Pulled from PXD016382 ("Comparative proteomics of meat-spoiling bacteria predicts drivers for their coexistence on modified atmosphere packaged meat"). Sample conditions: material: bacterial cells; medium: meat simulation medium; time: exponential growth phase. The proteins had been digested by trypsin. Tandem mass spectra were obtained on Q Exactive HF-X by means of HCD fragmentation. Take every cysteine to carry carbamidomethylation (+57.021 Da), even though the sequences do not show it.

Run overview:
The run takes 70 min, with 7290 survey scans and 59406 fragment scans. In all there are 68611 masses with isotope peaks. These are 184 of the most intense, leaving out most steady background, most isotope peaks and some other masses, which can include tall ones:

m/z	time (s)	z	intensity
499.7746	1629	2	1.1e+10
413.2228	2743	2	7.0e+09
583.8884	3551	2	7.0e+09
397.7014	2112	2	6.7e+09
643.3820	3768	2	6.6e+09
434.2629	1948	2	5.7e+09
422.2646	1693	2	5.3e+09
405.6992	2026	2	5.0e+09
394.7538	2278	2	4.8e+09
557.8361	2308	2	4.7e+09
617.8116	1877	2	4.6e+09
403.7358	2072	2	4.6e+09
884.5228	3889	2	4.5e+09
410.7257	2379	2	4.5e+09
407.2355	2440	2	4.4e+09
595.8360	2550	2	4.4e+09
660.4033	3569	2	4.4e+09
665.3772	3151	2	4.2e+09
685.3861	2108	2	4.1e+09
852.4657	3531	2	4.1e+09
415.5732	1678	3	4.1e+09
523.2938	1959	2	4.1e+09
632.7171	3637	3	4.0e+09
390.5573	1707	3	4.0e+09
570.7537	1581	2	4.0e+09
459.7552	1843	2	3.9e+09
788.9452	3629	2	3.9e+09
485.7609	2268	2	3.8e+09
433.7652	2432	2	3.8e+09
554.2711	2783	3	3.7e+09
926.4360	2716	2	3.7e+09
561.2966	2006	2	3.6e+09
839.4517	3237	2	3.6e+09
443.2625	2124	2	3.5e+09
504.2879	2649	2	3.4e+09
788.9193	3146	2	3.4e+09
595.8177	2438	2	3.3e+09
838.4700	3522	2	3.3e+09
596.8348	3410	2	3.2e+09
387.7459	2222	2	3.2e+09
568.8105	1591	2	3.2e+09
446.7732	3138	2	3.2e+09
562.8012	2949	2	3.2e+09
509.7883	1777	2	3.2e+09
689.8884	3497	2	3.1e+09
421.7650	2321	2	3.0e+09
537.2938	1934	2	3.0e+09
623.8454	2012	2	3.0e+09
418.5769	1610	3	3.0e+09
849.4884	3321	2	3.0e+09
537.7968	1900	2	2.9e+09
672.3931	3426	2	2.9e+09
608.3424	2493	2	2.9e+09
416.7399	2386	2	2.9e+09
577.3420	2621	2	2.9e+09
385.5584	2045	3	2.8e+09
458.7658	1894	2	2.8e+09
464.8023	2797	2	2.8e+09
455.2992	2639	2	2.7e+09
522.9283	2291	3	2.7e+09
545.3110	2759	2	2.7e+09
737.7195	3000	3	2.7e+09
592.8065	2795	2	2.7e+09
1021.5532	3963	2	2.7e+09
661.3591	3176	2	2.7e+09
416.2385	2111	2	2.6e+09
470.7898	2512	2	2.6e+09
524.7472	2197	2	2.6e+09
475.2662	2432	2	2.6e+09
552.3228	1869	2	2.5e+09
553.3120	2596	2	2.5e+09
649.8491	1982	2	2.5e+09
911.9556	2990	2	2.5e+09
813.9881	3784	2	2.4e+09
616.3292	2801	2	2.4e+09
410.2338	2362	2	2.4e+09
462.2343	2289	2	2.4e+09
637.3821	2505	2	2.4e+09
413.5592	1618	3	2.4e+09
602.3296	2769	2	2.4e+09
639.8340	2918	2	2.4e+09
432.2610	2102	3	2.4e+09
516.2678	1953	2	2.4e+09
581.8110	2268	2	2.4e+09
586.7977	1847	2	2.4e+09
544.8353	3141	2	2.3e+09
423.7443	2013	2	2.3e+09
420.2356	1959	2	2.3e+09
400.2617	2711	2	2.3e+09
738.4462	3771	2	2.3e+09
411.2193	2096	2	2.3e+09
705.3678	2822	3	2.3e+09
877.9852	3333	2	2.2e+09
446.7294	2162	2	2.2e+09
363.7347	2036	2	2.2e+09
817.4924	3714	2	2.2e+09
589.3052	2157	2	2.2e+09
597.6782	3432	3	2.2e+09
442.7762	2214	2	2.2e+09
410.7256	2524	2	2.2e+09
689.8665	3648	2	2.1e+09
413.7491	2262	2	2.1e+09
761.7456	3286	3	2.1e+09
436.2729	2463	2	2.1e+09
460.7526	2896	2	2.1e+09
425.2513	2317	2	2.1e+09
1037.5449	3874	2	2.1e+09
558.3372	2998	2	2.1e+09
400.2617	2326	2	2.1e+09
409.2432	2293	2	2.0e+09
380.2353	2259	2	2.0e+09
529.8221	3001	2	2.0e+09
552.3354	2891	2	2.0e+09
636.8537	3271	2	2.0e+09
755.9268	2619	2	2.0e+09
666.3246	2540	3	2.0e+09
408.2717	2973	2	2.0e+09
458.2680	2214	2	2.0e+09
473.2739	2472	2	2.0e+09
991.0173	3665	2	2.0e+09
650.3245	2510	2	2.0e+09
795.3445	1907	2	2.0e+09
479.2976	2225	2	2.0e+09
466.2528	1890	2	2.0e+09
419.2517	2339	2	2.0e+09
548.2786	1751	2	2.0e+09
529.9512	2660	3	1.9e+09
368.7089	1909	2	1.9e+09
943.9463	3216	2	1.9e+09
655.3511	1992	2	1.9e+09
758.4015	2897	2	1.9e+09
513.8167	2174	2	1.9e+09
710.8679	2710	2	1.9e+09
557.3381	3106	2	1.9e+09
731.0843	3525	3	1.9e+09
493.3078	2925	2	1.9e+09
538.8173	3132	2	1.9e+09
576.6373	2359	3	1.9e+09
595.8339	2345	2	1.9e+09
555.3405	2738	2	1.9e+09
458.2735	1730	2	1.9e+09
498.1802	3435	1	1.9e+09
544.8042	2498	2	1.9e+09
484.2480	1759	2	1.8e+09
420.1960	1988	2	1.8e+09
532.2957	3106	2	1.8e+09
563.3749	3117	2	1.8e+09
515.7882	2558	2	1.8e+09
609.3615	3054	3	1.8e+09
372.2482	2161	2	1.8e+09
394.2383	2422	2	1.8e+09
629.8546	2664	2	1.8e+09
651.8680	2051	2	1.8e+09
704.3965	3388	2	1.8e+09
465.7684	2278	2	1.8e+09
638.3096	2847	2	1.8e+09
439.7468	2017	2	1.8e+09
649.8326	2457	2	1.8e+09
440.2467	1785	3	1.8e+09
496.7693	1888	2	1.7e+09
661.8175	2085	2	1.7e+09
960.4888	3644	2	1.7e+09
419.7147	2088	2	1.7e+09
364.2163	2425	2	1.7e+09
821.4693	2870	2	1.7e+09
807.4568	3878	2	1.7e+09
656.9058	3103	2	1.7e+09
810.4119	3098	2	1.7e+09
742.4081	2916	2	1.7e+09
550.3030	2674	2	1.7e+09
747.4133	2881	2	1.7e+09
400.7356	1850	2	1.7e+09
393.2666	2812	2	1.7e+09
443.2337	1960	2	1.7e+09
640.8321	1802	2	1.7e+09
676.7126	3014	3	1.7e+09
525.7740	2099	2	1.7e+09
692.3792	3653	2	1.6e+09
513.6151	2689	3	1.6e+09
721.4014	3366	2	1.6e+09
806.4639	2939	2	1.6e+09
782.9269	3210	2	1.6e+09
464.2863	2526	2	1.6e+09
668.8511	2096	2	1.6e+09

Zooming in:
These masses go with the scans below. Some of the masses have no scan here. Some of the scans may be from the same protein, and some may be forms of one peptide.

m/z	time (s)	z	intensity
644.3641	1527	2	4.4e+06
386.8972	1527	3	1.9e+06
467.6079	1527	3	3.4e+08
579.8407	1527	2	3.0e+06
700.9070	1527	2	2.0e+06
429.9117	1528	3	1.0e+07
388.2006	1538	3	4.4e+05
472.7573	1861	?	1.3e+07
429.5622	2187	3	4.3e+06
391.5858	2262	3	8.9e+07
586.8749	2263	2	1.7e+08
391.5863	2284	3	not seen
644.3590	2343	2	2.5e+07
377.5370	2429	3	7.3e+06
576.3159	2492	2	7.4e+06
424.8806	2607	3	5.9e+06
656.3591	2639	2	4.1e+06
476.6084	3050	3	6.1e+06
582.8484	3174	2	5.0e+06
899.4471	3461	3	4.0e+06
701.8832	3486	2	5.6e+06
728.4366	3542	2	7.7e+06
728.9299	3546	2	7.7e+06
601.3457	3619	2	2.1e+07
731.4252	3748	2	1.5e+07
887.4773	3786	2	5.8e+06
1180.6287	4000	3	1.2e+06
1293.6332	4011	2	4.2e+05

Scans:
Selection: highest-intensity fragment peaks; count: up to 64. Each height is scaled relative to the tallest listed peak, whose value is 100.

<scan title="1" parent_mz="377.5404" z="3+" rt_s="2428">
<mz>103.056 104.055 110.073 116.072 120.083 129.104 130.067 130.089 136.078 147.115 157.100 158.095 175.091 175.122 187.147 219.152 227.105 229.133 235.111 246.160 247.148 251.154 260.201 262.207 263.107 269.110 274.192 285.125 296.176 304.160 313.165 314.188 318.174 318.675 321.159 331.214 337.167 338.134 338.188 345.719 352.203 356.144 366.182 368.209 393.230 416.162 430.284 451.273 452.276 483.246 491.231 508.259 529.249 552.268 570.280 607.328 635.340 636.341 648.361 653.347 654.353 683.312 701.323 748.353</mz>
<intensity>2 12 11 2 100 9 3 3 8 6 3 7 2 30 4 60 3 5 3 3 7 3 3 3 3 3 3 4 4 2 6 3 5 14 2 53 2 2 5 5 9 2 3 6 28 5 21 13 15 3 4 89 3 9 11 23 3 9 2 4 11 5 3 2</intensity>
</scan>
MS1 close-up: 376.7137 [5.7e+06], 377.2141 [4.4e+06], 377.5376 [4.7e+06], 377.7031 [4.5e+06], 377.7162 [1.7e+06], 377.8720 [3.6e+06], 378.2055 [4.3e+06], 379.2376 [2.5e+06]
Shortlist:
1. TLHMSMVGVR (confidence 0.90)
Protein: Transcription-repair-coupling factor (mfd, A0A291C1A7)
Explained peaks: 175.122 -> y1 +R | 274.192 -> y2 +V | 331.214 -> y3 +G | 430.284 -> y4 +V | 648.361 -> y6 +SM | 352.203 -> b3 +TLH | 483.246 -> b4 +M | 570.280 -> b5 +S | 701.323 -> b6 +M | 158.095 -> y1-NH3 | 314.188 -> y3-NH3 | 552.268 -> b5-H2O | 683.312 -> b6-H2O | 187.147 -> a2 | 338.134 -> int. HMS-H2O | 356.144 -> int. HMS | 104.055 -> Imm-M | 110.073 -> Imm-H

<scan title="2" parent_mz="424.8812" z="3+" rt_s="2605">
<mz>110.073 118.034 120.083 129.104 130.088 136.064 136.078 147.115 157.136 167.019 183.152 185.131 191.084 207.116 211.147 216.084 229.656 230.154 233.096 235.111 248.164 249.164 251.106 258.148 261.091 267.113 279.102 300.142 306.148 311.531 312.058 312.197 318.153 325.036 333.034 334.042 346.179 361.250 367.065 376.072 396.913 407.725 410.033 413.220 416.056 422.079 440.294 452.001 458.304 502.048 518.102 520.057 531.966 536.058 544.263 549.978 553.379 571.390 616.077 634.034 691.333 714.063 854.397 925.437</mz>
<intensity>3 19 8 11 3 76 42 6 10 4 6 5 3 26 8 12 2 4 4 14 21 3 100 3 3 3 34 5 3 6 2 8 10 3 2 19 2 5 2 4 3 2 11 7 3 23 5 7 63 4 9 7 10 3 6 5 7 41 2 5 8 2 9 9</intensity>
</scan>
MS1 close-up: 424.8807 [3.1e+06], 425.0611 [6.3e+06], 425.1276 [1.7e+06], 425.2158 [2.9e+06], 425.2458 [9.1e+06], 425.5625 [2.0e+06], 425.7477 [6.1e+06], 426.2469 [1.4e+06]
Shortlist:
1. IAYAYFMHEK (confidence 0.99)
Protein: Transcription-repair-coupling factor (mfd, A0A291C1A7)
Explained peaks: 147.115 -> y1 +K | 413.220 -> y3 +HE | 207.116 -> y3 2+ | 544.263 -> y4 +M | 691.333 -> y5 +F | 854.397 -> y6 +Y | 925.437 -> y7 +A | 185.131 -> b2 +IA | 129.104 -> y1-H2O | 130.088 -> y1-NH3 | 258.148 -> y2-H2O | 157.136 -> a2 | 110.073 -> Imm-H | 120.083 -> Imm-F | 136.078 -> Imm-Y

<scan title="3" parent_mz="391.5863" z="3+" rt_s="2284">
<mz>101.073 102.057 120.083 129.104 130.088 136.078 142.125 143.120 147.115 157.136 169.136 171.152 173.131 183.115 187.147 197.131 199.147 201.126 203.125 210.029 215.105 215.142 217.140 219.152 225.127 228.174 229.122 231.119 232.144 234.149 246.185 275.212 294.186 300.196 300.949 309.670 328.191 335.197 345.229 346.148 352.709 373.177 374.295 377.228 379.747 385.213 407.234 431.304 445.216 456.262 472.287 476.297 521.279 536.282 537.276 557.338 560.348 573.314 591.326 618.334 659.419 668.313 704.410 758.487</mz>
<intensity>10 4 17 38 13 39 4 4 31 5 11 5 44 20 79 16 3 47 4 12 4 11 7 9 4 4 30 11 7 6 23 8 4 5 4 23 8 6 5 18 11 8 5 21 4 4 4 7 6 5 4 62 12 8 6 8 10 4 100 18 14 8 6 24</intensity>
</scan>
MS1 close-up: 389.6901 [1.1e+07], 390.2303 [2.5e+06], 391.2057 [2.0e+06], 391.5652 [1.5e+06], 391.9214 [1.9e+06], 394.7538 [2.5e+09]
Shortlist:
1. TITVVVEGVKK (confidence 0.99)
Protein: Small ribosomal subunit protein uS17 (rpsQ, A0A1D2KD04)
Explained peaks: 147.115 -> y1 +K | 275.212 -> y2 +K | 431.304 -> y4 +GV | 560.348 -> y5 +E | 659.419 -> y6 +V | 758.487 -> y7 +V | 379.747 -> y7 2+ | 215.142 -> b2 +TI | 129.104 -> y1-H2O | 130.088 -> y1-NH3 | 197.131 -> b2-H2O | 187.147 -> a2 | 300.196 -> int. TVV | 328.191 -> int. VVE | 385.213 -> int. VVEG | 102.057 -> Imm-E

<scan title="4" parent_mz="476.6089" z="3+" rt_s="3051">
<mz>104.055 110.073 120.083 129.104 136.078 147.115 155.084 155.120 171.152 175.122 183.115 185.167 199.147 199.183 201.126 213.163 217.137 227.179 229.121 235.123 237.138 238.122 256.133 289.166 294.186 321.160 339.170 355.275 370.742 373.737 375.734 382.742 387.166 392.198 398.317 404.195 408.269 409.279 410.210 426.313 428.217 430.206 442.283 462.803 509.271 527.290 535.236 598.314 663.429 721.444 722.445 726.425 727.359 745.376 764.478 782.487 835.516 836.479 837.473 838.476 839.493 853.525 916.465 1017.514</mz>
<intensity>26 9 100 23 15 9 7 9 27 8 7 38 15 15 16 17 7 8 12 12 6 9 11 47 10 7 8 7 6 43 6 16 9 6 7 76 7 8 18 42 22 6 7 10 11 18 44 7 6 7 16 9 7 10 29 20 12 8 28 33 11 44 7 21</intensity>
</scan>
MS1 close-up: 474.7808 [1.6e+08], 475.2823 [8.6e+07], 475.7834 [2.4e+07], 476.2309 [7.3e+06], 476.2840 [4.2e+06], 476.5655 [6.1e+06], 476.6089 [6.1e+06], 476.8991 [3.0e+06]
Shortlist:
1. LVVVTDAELFGHK (confidence 0.90)
Protein: Transcription-repair-coupling factor (mfd, A0A291C1A7)
Explained peaks: 147.115 -> y1 +K | 916.465 -> y8 | 1017.514 -> y9 +T | 213.163 -> b2 +LV | 185.167 -> a2 | 110.073 -> Imm-H | 120.083 -> Imm-F

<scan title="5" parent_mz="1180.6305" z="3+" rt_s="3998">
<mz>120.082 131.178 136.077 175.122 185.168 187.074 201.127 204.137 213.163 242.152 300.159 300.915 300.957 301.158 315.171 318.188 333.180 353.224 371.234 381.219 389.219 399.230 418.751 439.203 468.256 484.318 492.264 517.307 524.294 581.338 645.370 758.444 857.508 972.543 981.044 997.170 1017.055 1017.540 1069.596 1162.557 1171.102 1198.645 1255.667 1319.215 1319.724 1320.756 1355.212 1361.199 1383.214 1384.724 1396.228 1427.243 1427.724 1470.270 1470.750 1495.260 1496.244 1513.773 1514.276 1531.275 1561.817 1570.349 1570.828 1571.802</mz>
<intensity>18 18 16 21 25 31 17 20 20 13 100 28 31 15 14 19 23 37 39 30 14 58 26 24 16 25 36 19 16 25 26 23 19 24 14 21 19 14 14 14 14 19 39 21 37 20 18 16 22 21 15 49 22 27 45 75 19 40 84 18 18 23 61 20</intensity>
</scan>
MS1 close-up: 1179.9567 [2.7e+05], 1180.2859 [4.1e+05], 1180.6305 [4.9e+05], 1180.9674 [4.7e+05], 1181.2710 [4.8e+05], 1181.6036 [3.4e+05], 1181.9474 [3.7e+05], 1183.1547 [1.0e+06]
Shortlist:
1. EGLVLSSSGAQGGYSLAANKN(deam)DVSFLDVIQAIEGK isolated at M+1 (confidence 0.50)
2. EGLVLSSSGAQGGYSLAAN(deam)KNDVSFLDVIQAIEGK isolated at M+1 (confidence 0.40)
Protein: Rrf2 family transcriptional regulator (CNY62_03585, A0A1D2LJY5)
Explained peaks for the leading candidate: 204.137 -> y2 +GK | 333.180 -> y3 +E | 517.307 -> y5 +AI | 645.370 -> y6 +Q | 758.444 -> y7 +I | 857.508 -> y8 +V | 972.543 -> y9 +D | 1319.724 -> y12 +SFL | 1017.055 -> y19 2+ | 1198.645 -> y22 2+ +YSL | 1255.667 -> y24 2+ +GG | 1355.212 -> y26 2+ +AQ | 1427.243 -> y28 2+ +SG | 1470.750 -> y29 2+ +S | 1514.276 -> y30 2+ +S | 1570.828 -> y31 2+ +L | 187.074 -> b2 +EG | 300.159 -> b3 +L | 399.230 -> b4 +V | 315.171 -> y3-H2O | 1561.817 -> y31-H2O 2+ | 381.219 -> b4-H2O | 581.338 -> b6-H2O | 371.234 -> a4 | 185.168 -> int. LV-CO | 201.127 -> int. LS | 213.163 -> int. LV | 242.152 -> int. IQ | 120.082 -> Imm-F | 136.077 -> Imm-Y

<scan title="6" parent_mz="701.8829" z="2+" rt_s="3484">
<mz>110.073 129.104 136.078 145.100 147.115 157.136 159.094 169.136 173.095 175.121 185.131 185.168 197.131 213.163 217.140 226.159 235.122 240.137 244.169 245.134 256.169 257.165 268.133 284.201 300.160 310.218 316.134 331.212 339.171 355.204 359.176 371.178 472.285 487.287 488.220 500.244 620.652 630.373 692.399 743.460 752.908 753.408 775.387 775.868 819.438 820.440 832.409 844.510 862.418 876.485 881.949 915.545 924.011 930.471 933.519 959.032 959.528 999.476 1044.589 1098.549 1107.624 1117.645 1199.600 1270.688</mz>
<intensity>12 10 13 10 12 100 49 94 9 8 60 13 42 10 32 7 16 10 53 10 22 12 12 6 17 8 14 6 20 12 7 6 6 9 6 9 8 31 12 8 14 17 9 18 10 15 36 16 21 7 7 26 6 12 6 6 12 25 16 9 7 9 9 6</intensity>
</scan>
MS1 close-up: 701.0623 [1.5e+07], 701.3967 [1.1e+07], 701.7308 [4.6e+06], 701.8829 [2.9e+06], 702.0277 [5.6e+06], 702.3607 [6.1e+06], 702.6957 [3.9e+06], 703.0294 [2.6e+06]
Shortlist:
1. TAWEATLPCLLK (confidence 0.99)
Protein: Phosphoribosylformylglycinamidine synthase subunit PurL (purL, A0A1D2LE28)
Explained peaks: 147.115 -> y1 +K | 630.373 -> y5 | 743.460 -> y6 +L | 844.510 -> y7 +T | 915.545 -> y8 +A | 1044.589 -> y9 +E | 173.095 -> b2 +TA | 359.176 -> b3 +W | 488.220 -> b4 +E | 129.104 -> y1-H2O | 145.100 -> a2 | 159.094 -> Imm-W
Probably mixed in: LMPVLGMYTVHSWEEGVR/3 at m/z 702.02, with 175.121 -> y1 | 245.134 -> b2 | 331.212 -> y3 | 775.387 -> y6 | 862.418 -> y7 | 999.476 -> y8 | 1098.549 -> y9 | 1199.600 -> y10

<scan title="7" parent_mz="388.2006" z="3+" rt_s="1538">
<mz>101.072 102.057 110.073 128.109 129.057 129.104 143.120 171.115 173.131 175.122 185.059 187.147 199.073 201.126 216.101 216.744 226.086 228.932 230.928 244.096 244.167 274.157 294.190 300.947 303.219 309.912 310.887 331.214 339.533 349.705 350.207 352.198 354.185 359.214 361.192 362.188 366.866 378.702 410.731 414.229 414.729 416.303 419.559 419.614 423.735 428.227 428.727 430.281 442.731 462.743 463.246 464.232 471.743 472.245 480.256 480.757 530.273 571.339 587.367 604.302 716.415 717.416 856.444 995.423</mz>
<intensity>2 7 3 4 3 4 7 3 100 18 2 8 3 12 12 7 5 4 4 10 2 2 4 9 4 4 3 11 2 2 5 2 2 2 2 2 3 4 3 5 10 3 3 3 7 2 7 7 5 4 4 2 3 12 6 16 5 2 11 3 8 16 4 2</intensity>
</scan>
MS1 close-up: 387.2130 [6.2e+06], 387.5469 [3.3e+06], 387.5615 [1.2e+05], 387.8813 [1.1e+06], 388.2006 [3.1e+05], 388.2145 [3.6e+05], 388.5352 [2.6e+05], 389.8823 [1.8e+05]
Compared with scan 1, this peptide measures about 31.98 Da heavier. Shared peaks include scan 1's b3, y1, y3 and y4.
Shortlist:
1. TLHM(ox)SM(ox)VGVR (confidence 0.90)
Protein: Transcription-repair-coupling factor (mfd, A0A291C1A7)
Explained peaks: 175.122 -> y1 +R | 331.214 -> y3 +GV | 430.281 -> y4 +V | 352.198 -> b3 +TLH | 187.147 -> a2 | 110.073 -> Imm-H

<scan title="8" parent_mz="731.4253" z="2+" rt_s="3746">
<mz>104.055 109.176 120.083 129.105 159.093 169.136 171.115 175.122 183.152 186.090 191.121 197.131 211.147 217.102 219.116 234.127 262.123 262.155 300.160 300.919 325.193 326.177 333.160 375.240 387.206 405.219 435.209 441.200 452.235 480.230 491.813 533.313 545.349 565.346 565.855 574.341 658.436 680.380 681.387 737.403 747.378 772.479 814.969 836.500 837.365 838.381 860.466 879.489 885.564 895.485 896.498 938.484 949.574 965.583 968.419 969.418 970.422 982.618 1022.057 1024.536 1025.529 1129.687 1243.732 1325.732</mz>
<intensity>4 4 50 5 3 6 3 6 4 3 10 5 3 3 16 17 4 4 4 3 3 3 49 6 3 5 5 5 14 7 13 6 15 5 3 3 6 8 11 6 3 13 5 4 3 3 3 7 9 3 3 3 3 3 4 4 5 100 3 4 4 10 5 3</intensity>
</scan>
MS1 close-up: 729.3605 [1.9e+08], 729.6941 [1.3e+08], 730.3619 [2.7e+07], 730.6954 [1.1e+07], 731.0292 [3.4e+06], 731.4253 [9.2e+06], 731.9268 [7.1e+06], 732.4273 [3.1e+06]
Shortlist:
1. FANFPINIGILSR (confidence 0.99)
Protein: Transcription-repair-coupling factor (mfd, A0A291C1A7)
Explained peaks: 175.122 -> y1 +R | 262.155 -> y2 +S | 375.240 -> y3 +L | 545.349 -> y5 +GI | 658.436 -> y6 +I | 772.479 -> y7 +N | 885.564 -> y8 +I | 982.618 -> y9 +P | 491.813 -> y9 2+ | 1129.687 -> y10 +F | 565.346 -> y10 2+ | 1243.732 -> y11 +N | 219.116 -> b2 +FA | 333.160 -> b3 +N | 480.230 -> b4 +F | 965.583 -> y9-NH3 | 191.121 -> a2 | 452.235 -> a4 | 171.115 -> int. IG | 183.152 -> int. PI-CO | 186.090 -> int. AN | 211.147 -> int. PI | 234.127 -> int. NF-CO | 262.123 -> int. NF | 325.193 -> int. PIN | 120.083 -> Imm-F

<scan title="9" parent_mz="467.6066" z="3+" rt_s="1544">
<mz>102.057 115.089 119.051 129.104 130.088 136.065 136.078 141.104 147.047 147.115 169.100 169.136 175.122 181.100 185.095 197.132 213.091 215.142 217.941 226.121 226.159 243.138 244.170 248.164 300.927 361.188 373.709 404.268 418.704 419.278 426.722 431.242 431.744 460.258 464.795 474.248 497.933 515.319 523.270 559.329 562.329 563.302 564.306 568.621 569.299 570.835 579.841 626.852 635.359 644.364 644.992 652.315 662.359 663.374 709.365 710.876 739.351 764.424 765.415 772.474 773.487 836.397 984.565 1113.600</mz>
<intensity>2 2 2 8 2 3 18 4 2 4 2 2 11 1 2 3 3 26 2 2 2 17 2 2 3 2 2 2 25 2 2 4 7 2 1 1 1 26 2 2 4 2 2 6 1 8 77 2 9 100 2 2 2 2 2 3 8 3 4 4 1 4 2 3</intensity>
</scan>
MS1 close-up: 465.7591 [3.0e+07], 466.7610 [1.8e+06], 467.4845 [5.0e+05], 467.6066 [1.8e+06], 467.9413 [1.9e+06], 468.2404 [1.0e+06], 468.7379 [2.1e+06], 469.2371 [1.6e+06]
Shortlist:
1. IEETRPLSATKR (confidence 0.99)
Protein: Small ribosomal subunit protein uS17 (rpsQ, A0A1D2KD04)
Explained peaks: 175.122 -> y1 +R | 404.268 -> y3 +TK | 772.474 -> y7 | 464.795 -> y8 2+ +R | 515.319 -> y9 2+ +T | 579.841 -> y10 2+ +E | 644.364 -> y11 2+ +E | 243.138 -> b2 +IE | 570.835 -> y10-H2O 2+ | 635.359 -> y11-H2O 2+ | 709.365 -> b6-NH3 | 215.142 -> a2 | 102.057 -> Imm-E
Probably mixed in: VPSEQGYR/2 at m/z 468.24, with 197.132 -> b2 | 523.270 -> y4 | 652.315 -> y5 | 739.351 -> y6 | 836.397 -> y7

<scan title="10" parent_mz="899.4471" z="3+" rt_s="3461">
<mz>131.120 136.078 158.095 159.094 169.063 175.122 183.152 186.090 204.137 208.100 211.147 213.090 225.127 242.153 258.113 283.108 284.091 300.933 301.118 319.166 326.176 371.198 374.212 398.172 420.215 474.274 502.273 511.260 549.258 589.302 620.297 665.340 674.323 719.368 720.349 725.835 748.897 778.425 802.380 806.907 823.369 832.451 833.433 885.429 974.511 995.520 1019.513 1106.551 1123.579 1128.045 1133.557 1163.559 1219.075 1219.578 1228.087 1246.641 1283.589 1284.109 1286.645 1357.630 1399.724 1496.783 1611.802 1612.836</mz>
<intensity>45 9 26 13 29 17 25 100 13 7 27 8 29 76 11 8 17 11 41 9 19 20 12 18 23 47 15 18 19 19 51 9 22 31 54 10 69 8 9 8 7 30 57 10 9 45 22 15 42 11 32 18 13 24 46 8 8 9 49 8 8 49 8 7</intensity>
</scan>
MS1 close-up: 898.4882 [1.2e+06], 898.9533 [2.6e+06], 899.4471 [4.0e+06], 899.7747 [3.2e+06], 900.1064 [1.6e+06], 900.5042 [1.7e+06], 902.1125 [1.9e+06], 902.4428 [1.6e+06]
Shortlist:
1. LQEADEQLHQEEINWLMDGIER (confidence 0.90)
Protein: Transcription-repair-coupling factor (mfd, A0A291C1A7)
Explained peaks: 175.122 -> y1 +R | 474.274 -> y4 +GIE | 589.302 -> y5 +D | 720.349 -> y6 +M | 833.433 -> y7 +L | 1019.513 -> y8 +W | 1133.557 -> y9 +N | 1246.641 -> y10 +I | 885.429 -> y14 2+ | 1128.045 -> y18 2+ | 1163.559 -> y19 2+ +A | 1228.087 -> y20 2+ +E | 242.153 -> b2 +LQ | 371.198 -> b3 +E | 725.835 -> b12 2+ | 158.095 -> y1-NH3 | 1219.075 -> y20-H2O 2+ | 1219.578 -> y20-NH3 2+ | 1283.589 -> y21-NH3 2+ | 225.127 -> b2-NH3 | 159.094 -> Imm-W
Probably mixed in: NADPLYQYLVAETDGK/2 at m/z 898.95, with 186.090 -> b2 | 204.137 -> y2 | 301.118 -> b3 | 319.166 -> y3 | 398.172 -> b4 | 420.215 -> y4 | 511.260 -> b5 | 549.258 -> y5 | 620.297 -> y6 | 674.323 -> b6 | 719.368 -> y7 | 802.380 -> b7 | 832.451 -> y8 | 995.520 -> y9 | 1123.579 -> y10 | 1286.645 -> y11 | 1399.724 -> y12 | 1496.783 -> y13

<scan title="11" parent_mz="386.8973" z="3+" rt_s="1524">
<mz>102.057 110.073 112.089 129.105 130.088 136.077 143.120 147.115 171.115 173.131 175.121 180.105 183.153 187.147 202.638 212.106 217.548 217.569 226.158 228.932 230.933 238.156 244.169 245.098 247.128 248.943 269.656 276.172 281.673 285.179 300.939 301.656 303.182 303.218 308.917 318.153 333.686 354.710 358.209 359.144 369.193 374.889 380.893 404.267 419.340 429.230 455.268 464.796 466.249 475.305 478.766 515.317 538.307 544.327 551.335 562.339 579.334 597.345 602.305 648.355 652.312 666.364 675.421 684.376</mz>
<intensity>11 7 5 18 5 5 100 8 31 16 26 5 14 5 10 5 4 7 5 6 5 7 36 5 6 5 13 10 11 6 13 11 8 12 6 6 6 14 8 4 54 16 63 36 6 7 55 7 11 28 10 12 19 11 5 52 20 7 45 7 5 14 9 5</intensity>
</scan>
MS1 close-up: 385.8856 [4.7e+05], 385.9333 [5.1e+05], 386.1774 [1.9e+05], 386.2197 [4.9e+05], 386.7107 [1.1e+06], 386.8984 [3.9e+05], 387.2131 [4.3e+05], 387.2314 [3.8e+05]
Relative to scan 9, the neutral mass is about 242.13 Da lighter. The two peak together, so the shorter may have broken off the longer in the ion source. The peaks in common include scan 9's y1, y3, y8 2+ and y9 2+.
Shortlist:
1. ETRPLSATKR (confidence 0.99)
Protein: Small ribosomal subunit protein uS17 (rpsQ, A0A1D2KD04)
Explained peaks: 175.121 -> y1 +R | 303.218 -> y2 +K | 404.267 -> y3 +T | 202.638 -> y3 2+ | 475.305 -> y4 +A | 238.156 -> y4 2+ | 562.339 -> y5 +S | 281.673 -> y5 2+ | 675.421 -> y6 +L | 464.796 -> y8 2+ +RP | 515.317 -> y9 2+ +T | 597.345 -> b5 | 684.376 -> b6 +S | 544.327 -> y5-H2O | 369.193 -> b3-H2O | 466.249 -> b4-H2O | 579.334 -> b5-H2O | 666.364 -> b6-H2O | 333.686 -> b6-H2O 2+ | 102.057 -> a1 | 380.893 -> parent-H2O 3+ | 112.089 -> Imm-R-NH3

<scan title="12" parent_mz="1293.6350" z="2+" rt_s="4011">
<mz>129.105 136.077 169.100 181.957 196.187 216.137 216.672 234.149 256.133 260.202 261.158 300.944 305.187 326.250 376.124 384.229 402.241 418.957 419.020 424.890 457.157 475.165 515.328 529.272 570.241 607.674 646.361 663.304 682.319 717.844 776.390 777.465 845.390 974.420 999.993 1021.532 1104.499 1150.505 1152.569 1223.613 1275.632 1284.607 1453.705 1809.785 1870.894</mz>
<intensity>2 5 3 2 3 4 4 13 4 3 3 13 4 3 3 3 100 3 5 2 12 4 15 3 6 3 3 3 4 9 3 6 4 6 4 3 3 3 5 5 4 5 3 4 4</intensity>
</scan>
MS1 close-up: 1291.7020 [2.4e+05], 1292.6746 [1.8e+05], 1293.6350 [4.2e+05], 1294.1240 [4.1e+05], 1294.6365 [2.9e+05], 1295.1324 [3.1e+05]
Shortlist:
1. (fo)-MNNSLKEEFELAMEDYVIPASK (confidence 0.50)
2. MNNS(fo)LKEEFELAMEDYVIPASK (confidence 0.35)
Protein: CBS domain-containing protein (ykuL, A0A1D2M086)
Explained peaks for the leading candidate: 234.149 -> y2 +SK | 305.187 -> y3 +A | 402.241 -> y4 +P | 515.328 -> y5 +I | 777.465 -> y7 +YV | 1021.532 -> y9 +ED | 1152.569 -> y10 +M | 1223.613 -> y11 +A | 1870.894 -> y16 | 999.993 -> y17 2+ +K | 475.165 -> b4 | 845.390 -> b7 +LKE | 974.420 -> b8 +E | 682.319 -> b11 2+ +FEL | 717.844 -> b12 2+ +A | 1809.785 -> b15 +MED | 129.105 -> y1-H2O | 216.137 -> y2-H2O | 384.229 -> y4-H2O | 457.157 -> b4-H2O | 570.241 -> b5-H2O | 1104.499 -> b9-NH3 | 1284.607 -> parent-H2O 2+ | 169.100 -> int. PA | 256.133 -> int. PAS | 376.124 -> int. MED | 136.077 -> Imm-Y

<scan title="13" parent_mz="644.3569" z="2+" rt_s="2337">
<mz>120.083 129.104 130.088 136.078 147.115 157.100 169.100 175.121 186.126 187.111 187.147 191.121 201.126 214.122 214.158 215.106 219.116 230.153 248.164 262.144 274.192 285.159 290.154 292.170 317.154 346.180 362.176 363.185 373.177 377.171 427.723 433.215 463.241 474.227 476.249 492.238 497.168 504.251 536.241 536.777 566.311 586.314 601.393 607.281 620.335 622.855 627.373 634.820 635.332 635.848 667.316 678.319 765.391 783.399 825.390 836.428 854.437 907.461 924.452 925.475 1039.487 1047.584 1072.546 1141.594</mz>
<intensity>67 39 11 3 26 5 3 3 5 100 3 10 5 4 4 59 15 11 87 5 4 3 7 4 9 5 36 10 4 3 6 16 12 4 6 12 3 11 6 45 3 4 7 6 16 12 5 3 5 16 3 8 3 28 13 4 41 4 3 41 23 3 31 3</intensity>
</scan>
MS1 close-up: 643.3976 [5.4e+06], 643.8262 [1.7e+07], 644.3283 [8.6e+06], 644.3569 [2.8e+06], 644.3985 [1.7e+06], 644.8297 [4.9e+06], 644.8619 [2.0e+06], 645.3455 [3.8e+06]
Shortlist: no peptide assigned

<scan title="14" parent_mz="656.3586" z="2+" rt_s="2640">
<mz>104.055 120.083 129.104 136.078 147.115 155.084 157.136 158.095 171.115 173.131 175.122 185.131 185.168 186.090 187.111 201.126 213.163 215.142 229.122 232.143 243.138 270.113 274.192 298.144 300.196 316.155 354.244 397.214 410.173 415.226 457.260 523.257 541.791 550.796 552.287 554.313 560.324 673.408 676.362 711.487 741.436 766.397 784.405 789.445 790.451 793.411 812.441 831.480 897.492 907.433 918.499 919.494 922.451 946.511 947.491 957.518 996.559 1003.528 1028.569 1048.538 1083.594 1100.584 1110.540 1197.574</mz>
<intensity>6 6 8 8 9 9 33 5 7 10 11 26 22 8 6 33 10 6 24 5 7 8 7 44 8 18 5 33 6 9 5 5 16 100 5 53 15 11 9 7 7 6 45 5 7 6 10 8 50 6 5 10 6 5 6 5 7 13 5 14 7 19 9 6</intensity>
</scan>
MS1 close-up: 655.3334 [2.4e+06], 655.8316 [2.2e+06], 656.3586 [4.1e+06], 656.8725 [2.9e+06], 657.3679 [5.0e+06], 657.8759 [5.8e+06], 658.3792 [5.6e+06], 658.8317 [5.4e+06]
Shortlist:
1. DLSVIETPPANR (confidence 0.99)
Protein: Transcription-repair-coupling factor (mfd, A0A291C1A7)
Explained peaks: 175.122 -> y1 +R | 457.260 -> y4 +PAN | 554.313 -> y5 +P | 784.405 -> y7 +ET | 897.492 -> y8 +I | 996.559 -> y9 +V | 1083.594 -> y10 +S | 229.122 -> b2 +DL | 316.155 -> b3 +S | 415.226 -> b4 +V | 158.095 -> y1-NH3 | 766.397 -> y7-H2O | 298.144 -> b3-H2O | 397.214 -> b4-H2O | 201.126 -> a2 | 300.196 -> int. LSV
Probably mixed in: LVPGDGTITINGR/2 at m/z 656.88, with 213.163 -> b2 | 232.143 -> y2 | 560.324 -> y5 | 673.408 -> y6 | 831.480 -> y8 | 946.511 -> y9 | 1003.528 -> y10 | 1100.584 -> y11

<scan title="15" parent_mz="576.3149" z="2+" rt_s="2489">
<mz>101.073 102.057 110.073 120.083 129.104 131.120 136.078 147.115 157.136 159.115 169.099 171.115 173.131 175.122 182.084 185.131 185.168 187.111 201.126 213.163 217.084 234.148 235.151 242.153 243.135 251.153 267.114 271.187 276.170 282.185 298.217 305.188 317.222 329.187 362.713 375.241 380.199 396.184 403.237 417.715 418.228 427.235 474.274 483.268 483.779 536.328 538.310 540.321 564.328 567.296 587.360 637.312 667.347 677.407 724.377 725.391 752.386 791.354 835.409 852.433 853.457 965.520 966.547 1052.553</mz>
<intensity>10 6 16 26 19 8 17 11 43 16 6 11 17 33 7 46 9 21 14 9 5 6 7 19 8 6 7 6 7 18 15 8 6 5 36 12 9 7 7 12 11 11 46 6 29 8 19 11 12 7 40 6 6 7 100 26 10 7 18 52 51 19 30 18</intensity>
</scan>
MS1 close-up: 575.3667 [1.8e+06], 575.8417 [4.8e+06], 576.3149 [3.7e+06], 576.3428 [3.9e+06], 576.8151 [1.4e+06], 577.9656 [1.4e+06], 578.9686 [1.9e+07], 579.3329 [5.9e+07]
Shortlist:
1. VSLQGEYSIR (confidence 0.99)
Protein: Transcription-repair-coupling factor (mfd, A0A291C1A7)
Explained peaks: 175.122 -> y1 +R | 375.241 -> y3 +SI | 538.310 -> y4 +Y | 667.347 -> y5 +E | 724.377 -> y6 +G | 852.433 -> y7 +Q | 965.520 -> y8 +L | 483.268 -> y8 2+ | 1052.553 -> y9 +S | 187.111 -> b2 +VS | 835.409 -> y7-NH3 | 417.715 -> y7-H2O 2+ | 169.099 -> b2-H2O | 282.185 -> b3-H2O | 159.115 -> a2 | 329.187 -> int. SLQ | 101.073 -> Imm-Q | 102.057 -> Imm-E | 136.078 -> Imm-Y

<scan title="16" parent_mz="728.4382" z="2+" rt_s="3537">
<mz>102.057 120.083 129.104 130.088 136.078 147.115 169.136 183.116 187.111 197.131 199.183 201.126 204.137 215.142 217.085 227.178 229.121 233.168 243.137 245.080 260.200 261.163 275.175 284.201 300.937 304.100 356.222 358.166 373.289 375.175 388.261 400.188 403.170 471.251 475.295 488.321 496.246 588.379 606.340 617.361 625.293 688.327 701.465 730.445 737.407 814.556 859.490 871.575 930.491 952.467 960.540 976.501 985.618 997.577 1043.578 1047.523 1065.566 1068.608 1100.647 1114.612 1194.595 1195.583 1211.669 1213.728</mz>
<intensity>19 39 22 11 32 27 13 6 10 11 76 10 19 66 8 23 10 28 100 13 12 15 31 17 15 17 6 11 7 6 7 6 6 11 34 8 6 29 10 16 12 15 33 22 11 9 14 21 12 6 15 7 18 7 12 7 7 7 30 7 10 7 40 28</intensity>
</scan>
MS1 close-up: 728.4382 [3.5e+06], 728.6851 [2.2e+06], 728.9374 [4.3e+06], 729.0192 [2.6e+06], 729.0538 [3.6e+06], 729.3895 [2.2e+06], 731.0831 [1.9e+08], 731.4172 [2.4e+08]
Shortlist:
1. LELDNGLIISIAGK (confidence 0.99)
Protein: DUF4430 domain-containing protein (CNY62_03205, A0A1D2K1T0)
Explained peaks: 147.115 -> y1 +K | 204.137 -> y2 +G | 275.175 -> y3 +A | 388.261 -> y4 +I | 475.295 -> y5 +S | 588.379 -> y6 +I | 701.465 -> y7 +I | 814.556 -> y8 +L | 871.575 -> y9 +G | 985.618 -> y10 +N | 1100.647 -> y11 +D | 1213.728 -> y12 +L | 243.137 -> b2 +LE | 356.222 -> b3 +L | 471.251 -> b4 +D | 1068.608 -> b10 | 129.104 -> y1-H2O | 130.088 -> y1-NH3 | 187.111 -> y2-NH3 | 625.293 -> b6-NH3 | 215.142 -> a2 | 183.116 -> int. IS-H2O | 199.183 -> int. LI-CO | 201.126 -> int. IS | 227.178 -> int. LI | 229.121 -> int. LD | 284.201 -> int. GLI | 358.166 -> int. ELD | 400.188 -> int. LDNG | 102.057 -> Imm-E

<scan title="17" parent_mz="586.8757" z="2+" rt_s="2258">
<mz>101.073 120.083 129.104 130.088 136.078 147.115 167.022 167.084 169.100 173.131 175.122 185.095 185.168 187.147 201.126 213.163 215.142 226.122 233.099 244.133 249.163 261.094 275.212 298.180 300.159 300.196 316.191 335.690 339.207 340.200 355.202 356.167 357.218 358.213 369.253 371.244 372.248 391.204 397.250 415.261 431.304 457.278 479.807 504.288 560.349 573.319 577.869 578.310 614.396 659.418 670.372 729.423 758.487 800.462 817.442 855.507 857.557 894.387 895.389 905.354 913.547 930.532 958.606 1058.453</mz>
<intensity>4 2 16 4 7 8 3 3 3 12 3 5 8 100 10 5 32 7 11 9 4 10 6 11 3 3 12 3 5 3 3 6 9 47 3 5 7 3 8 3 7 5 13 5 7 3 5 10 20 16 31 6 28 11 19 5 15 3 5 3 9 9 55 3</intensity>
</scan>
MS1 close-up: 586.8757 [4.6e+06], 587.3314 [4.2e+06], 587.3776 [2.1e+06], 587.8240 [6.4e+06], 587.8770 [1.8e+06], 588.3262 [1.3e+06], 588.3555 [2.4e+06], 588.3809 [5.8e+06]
The same neutral mass as scan 3, in a different charge state and at about the same time. Shared peaks include that scan's b2, y1, y2, y4, y5, y6 and y7.
Shortlist:
1. TITVVVEGVKK (confidence 0.99)
Protein: Small ribosomal subunit protein uS17 (rpsQ, A0A1D2KD04)
Explained peaks: 147.115 -> y1 +K | 275.212 -> y2 +K | 431.304 -> y4 +GV | 560.349 -> y5 +E | 659.418 -> y6 +V | 758.487 -> y7 +V | 857.557 -> y8 +V | 958.606 -> y9 +T | 479.807 -> y9 2+ | 215.142 -> b2 +TI | 316.191 -> b3 +T | 415.261 -> b4 +V | 129.104 -> y1-H2O | 130.088 -> y1-NH3 | 298.180 -> b3-H2O | 397.250 -> b4-H2O | 187.147 -> a2 | 577.869 -> parent-H2O 2+ | 173.131 -> int. TV-CO | 201.126 -> int. TV | 300.196 -> int. TVV
Probably mixed in: EMLADPEKLK/2 at m/z 587.32, with 261.094 -> b2 | 614.396 -> y5 | 729.423 -> y6 | 800.462 -> y7 | 913.547 -> y8

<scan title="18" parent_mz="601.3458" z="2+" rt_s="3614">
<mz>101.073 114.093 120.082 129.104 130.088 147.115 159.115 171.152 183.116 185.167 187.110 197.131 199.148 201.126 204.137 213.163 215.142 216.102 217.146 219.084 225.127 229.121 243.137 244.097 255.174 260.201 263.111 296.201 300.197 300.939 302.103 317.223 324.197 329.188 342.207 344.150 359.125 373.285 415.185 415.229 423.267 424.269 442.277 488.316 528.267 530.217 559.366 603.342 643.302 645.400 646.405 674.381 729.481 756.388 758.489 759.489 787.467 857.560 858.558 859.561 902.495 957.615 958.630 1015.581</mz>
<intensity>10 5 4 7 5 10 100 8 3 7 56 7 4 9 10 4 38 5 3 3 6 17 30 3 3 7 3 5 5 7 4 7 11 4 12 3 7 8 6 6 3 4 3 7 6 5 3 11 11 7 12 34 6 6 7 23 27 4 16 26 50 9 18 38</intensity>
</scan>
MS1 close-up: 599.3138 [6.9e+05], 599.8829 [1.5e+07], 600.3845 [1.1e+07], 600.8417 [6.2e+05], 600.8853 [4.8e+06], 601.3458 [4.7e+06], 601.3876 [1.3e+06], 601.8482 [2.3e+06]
Shortlist:
1. SVIDIADDLIK (confidence 0.99)
Protein: Transcription-repair-coupling factor (mfd, A0A291C1A7)
Explained peaks: 147.115 -> y1 +K | 260.201 -> y2 +I | 373.285 -> y3 +L | 488.316 -> y4 +D | 603.342 -> y5 +D | 674.381 -> y6 +A | 787.467 -> y7 +I | 902.495 -> y8 +D | 1015.581 -> y9 +I | 187.110 -> b2 +SV | 300.197 -> b3 +I | 415.229 -> b4 +D | 129.104 -> y1-H2O | 130.088 -> y1-NH3 | 159.115 -> a2 | 185.167 -> int. VI-CO | 201.126 -> int. ID-CO | 213.163 -> int. VI | 229.121 -> int. ID | 302.103 -> int. ADD | 344.150 -> int. DDL | 415.185 -> int. DIAD
Probably mixed in: ELVVLNTLLGK/2 at m/z 599.88, with 204.137 -> y2 | 243.137 -> b2 | 317.223 -> y3 | 342.207 -> b3 | 645.400 -> y6 | 758.489 -> y7 | 857.560 -> y8

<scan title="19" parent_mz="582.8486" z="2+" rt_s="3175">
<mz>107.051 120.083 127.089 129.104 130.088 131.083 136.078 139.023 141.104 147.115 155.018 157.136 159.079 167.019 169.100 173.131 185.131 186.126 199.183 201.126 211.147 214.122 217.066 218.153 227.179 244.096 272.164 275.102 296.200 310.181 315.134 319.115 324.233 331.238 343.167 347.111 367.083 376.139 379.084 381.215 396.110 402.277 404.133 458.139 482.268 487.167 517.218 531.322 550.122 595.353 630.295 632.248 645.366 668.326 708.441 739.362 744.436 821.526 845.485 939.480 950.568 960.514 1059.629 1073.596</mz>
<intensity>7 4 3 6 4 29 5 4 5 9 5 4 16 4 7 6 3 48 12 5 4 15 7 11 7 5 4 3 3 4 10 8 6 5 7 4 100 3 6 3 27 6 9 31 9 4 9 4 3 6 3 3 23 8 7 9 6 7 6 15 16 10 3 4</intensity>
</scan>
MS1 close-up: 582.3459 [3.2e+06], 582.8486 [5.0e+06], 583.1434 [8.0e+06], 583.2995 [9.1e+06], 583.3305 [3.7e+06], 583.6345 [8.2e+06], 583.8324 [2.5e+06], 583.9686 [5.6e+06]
Shortlist:
1. NVELLITAYK isolated at M+1 (confidence 0.99)
Protein: ArpU family transcriptional regulator (CNY62_01490, A0A1D2KDZ0)
Explained peaks: 147.115 -> y1 +K | 310.181 -> y2 +Y | 381.215 -> y3 +A | 482.268 -> y4 +T | 595.353 -> y5 +I | 708.441 -> y6 +L | 821.526 -> y7 +L | 950.568 -> y8 +E | 214.122 -> b2 +NV | 343.167 -> b3 +E | 129.104 -> y1-H2O | 130.088 -> y1-NH3 | 186.126 -> a2 | 136.078 -> Imm-Y

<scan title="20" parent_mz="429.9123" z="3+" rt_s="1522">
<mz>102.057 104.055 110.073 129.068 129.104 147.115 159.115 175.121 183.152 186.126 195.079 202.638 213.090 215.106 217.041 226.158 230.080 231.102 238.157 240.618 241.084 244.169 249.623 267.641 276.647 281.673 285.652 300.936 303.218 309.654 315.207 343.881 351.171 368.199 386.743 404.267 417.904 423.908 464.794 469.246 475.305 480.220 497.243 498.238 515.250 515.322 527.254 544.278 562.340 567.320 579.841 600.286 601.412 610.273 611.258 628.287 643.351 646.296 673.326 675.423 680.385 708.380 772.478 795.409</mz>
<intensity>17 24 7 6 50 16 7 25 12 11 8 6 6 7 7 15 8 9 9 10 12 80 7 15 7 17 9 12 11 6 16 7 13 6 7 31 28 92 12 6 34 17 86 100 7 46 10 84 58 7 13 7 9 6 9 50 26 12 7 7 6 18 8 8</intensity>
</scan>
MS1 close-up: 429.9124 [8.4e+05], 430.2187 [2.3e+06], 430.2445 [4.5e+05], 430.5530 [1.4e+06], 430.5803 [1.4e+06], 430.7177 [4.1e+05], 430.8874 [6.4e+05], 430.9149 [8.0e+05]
Relative to scan 9, the neutral mass is about 113.08 Da lighter. The two peak together, so the shorter may have broken off the longer in the ion source. Recurring here: that scan's y1, y3, y7, y8 2+, y9 2+ and y10 2+.
Shortlist:
1. EETRPLSATKR (confidence 0.99)
Protein: Small ribosomal subunit protein uS17 (rpsQ, A0A1D2KD04)
Explained peaks: 175.121 -> y1 +R | 303.218 -> y2 +K | 404.267 -> y3 +T | 202.638 -> y3 2+ | 475.305 -> y4 +A | 238.157 -> y4 2+ | 562.340 -> y5 +S | 281.673 -> y5 2+ | 675.423 -> y6 +L | 772.478 -> y7 +P | 386.743 -> y7 2+ | 464.794 -> y8 2+ +R | 515.322 -> y9 2+ +T | 343.881 -> y9 3+ | 579.841 -> y10 2+ +E | 241.084 -> b2-H2O | 498.238 -> b4-H2O | 249.623 -> b4-H2O 2+ | 708.380 -> b6-H2O | 795.409 -> b7-H2O | 102.057 -> a1 | 231.102 -> a2 | 423.908 -> parent-H2O 3+

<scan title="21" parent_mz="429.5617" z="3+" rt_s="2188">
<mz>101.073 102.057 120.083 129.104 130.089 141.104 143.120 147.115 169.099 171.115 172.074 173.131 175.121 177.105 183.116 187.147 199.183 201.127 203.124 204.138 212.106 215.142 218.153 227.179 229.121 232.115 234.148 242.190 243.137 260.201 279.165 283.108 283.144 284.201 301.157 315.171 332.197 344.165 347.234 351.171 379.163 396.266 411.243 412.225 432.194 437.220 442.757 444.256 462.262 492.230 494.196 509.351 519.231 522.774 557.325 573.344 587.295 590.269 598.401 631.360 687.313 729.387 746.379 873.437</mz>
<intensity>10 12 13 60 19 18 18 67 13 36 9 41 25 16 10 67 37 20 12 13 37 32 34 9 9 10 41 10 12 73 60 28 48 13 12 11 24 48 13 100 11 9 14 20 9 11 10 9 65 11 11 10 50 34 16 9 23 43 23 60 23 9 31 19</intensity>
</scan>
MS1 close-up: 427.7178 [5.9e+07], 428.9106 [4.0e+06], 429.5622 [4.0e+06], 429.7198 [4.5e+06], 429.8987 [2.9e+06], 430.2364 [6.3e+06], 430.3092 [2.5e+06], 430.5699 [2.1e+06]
Shortlist:
1. IECVLDPERR (confidence 0.90)
2. LEPEDDQLSLK (confidence 0.05)
Protein: ArpU family transcriptional regulator (CNY62_01490, A0A1D2KDZ0)
Explained peaks for the leading candidate: 175.121 -> y1 +R | 557.325 -> y4 +PER | 279.165 -> y4 2+ | 442.757 -> y7 2+ +VLD | 522.774 -> y8 2+ +C | 587.295 -> y9 2+ +E | 243.137 -> b2 +IE | 215.142 -> a2 | 102.057 -> Imm-E

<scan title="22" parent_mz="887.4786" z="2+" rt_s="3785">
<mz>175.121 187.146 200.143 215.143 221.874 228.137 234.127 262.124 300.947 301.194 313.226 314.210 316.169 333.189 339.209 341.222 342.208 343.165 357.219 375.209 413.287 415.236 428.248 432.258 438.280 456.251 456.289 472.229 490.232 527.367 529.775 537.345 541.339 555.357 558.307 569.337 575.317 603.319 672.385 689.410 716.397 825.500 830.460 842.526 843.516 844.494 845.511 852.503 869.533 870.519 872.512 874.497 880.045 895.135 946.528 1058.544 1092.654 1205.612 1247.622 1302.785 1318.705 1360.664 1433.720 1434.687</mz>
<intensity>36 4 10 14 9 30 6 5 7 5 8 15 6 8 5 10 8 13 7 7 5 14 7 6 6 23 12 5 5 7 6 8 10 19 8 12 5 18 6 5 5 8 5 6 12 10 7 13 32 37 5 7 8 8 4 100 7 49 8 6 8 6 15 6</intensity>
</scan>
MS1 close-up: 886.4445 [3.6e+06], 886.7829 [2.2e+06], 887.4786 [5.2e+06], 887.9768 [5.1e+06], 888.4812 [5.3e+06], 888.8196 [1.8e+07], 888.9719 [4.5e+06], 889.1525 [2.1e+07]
Shortlist:
1. GGIIDIFPMTETNPLR (confidence 0.90)
Protein: Transcription-repair-coupling factor (mfd, A0A291C1A7)
Explained peaks: 175.121 -> y1 +R | 1058.544 -> y9 | 529.775 -> y9 2+ | 1205.612 -> y10 +F | 1318.705 -> y11 +I | 1433.720 -> y12 +D | 228.137 -> b3 +GGI | 341.222 -> b4 +I | 456.251 -> b5 +D | 569.337 -> b6 +I | 200.143 -> a3 | 313.226 -> a4 | 541.339 -> a6 | 342.208 -> int. IID

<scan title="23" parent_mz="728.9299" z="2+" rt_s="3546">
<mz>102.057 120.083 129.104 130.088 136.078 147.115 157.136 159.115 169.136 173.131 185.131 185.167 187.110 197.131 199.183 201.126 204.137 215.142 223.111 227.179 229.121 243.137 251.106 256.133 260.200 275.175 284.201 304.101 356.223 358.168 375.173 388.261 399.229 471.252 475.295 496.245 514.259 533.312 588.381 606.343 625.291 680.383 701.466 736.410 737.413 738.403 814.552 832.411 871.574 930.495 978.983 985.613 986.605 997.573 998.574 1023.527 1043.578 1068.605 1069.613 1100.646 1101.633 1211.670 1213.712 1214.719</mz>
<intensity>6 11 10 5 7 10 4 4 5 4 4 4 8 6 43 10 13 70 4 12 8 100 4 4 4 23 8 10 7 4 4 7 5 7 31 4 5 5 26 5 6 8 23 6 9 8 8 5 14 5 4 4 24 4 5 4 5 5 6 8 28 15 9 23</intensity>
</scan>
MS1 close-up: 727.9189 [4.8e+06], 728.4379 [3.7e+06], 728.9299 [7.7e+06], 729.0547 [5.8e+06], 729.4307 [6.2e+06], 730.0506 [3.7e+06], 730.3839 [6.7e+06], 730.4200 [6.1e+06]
Relative to scan 16, this peptide measures about 0.98 Da heavier. The peaks in common include that scan's y2, y3, y4, y5, y6, y7, y8 and y9. Shifted by that mass: that scan's y10 to 986.605, y11 to 1101.633, y12 to 1214.719.
Shortlist:
1. LELDN(deam)GLIISIAGK (confidence 0.99)
Protein: DUF4430 domain-containing protein (CNY62_03205, A0A1D2K1T0)
Explained peaks: 147.115 -> y1 +K | 204.137 -> y2 +G | 275.175 -> y3 +A | 388.261 -> y4 +I | 475.295 -> y5 +S | 588.381 -> y6 +I | 701.466 -> y7 +I | 814.552 -> y8 +L | 871.574 -> y9 +G | 986.605 -> y10 +N(deam) | 1101.633 -> y11 +D | 1214.719 -> y12 +L | 243.137 -> b2 +LE | 356.223 -> b3 +L | 471.252 -> b4 +D | 129.104 -> y1-H2O | 130.088 -> y1-NH3 | 187.110 -> y2-NH3 | 625.291 -> b6-H2O | 215.142 -> a2 | 157.136 -> int. IA-CO | 173.131 -> int. IS-CO | 185.131 -> int. IA | 199.183 -> int. LI-CO | 201.126 -> int. IS | 227.179 -> int. LI | 229.121 -> int. LD | 284.201 -> int. GLI | 358.168 -> int. ELD | 399.229 -> int. N(deam)GLI | 102.057 -> Imm-E

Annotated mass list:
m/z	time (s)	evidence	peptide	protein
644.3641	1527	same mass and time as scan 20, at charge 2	EETRPLSATKR	rpsQ
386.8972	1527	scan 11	ETRPLSATKR	rpsQ
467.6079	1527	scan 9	IEETRPLSATKR	rpsQ
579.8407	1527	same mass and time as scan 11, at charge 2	ETRPLSATKR	rpsQ
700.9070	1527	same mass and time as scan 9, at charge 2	IEETRPLSATKR	rpsQ
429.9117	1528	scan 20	EETRPLSATKR	rpsQ
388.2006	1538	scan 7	TLHM(ox)SM(ox)VGVR	mfd
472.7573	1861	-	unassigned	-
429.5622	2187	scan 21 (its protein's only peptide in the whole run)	IECVLDPERR	ArpU family transcriptional regulator (A0A1D2KDZ0) (rests on one peptide)
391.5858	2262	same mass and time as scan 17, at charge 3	TITVVVEGVKK	rpsQ
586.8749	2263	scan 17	TITVVVEGVKK	rpsQ
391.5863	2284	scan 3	TITVVVEGVKK	rpsQ
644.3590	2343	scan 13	unassigned	-
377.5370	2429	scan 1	TLHMSMVGVR	mfd
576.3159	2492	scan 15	VSLQGEYSIR	mfd
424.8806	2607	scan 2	IAYAYFMHEK	mfd
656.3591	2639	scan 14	DLSVIETPPANR	mfd
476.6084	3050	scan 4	LVVVTDAELFGHK	mfd
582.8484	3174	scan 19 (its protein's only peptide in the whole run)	NVELLITAYK isolated at M+1	ArpU family transcriptional regulator (A0A1D2KDZ0) (rests on one peptide)
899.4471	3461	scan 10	LQEADEQLHQEEINWLMDGIER	mfd
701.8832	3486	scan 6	TAWEATLPCLLK	purL
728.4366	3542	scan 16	LELDNGLIISIAGK	DUF4430 domain-containing protein (A0A1D2K1T0)
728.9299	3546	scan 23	LELDN(deam)GLIISIAGK	DUF4430 domain-containing protein (A0A1D2K1T0)
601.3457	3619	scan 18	SVIDIADDLIK	mfd
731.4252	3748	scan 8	FANFPINIGILSR	mfd
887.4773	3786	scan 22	GGIIDIFPMTETNPLR	mfd
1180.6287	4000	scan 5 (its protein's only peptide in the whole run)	EGLVLSSSGAQGGYSLAANKN(deam)DVSFLDVIQAIEGK isolated at M+1 (uncertain)	Rrf2 family transcriptional regulator (A0A1D2LJY5) (rests on one peptide)
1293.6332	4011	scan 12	(fo)-MNNSLKEEFELAMEDYVIPASK (site uncertain)	ykuL

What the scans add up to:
- Scans 1, 2, 4, 7, 8, 10, 14, 15, 18 and 22: 9 peptides of Transcription-repair-coupling factor (mfd, A0A291C1A7). These scans cover residues 168-193, 315-336, 466-478, 583-593, 696-708, 785-806 and 932-941 of its 1177 residues.
- Scans 3, 9, 11, 17 and 20: 4 peptides of Small ribosomal subunit protein uS17 (rpsQ, A0A1D2KD04). These scans cover residues 22-32 and 63-74 of its 87 residues.
- Scans 19 and 21: 2 peptides of ArpU family transcriptional regulator (CNY62_01490, A0A1D2KDZ0). These scans cover residues 30-39 and 100-109 of its 163 residues.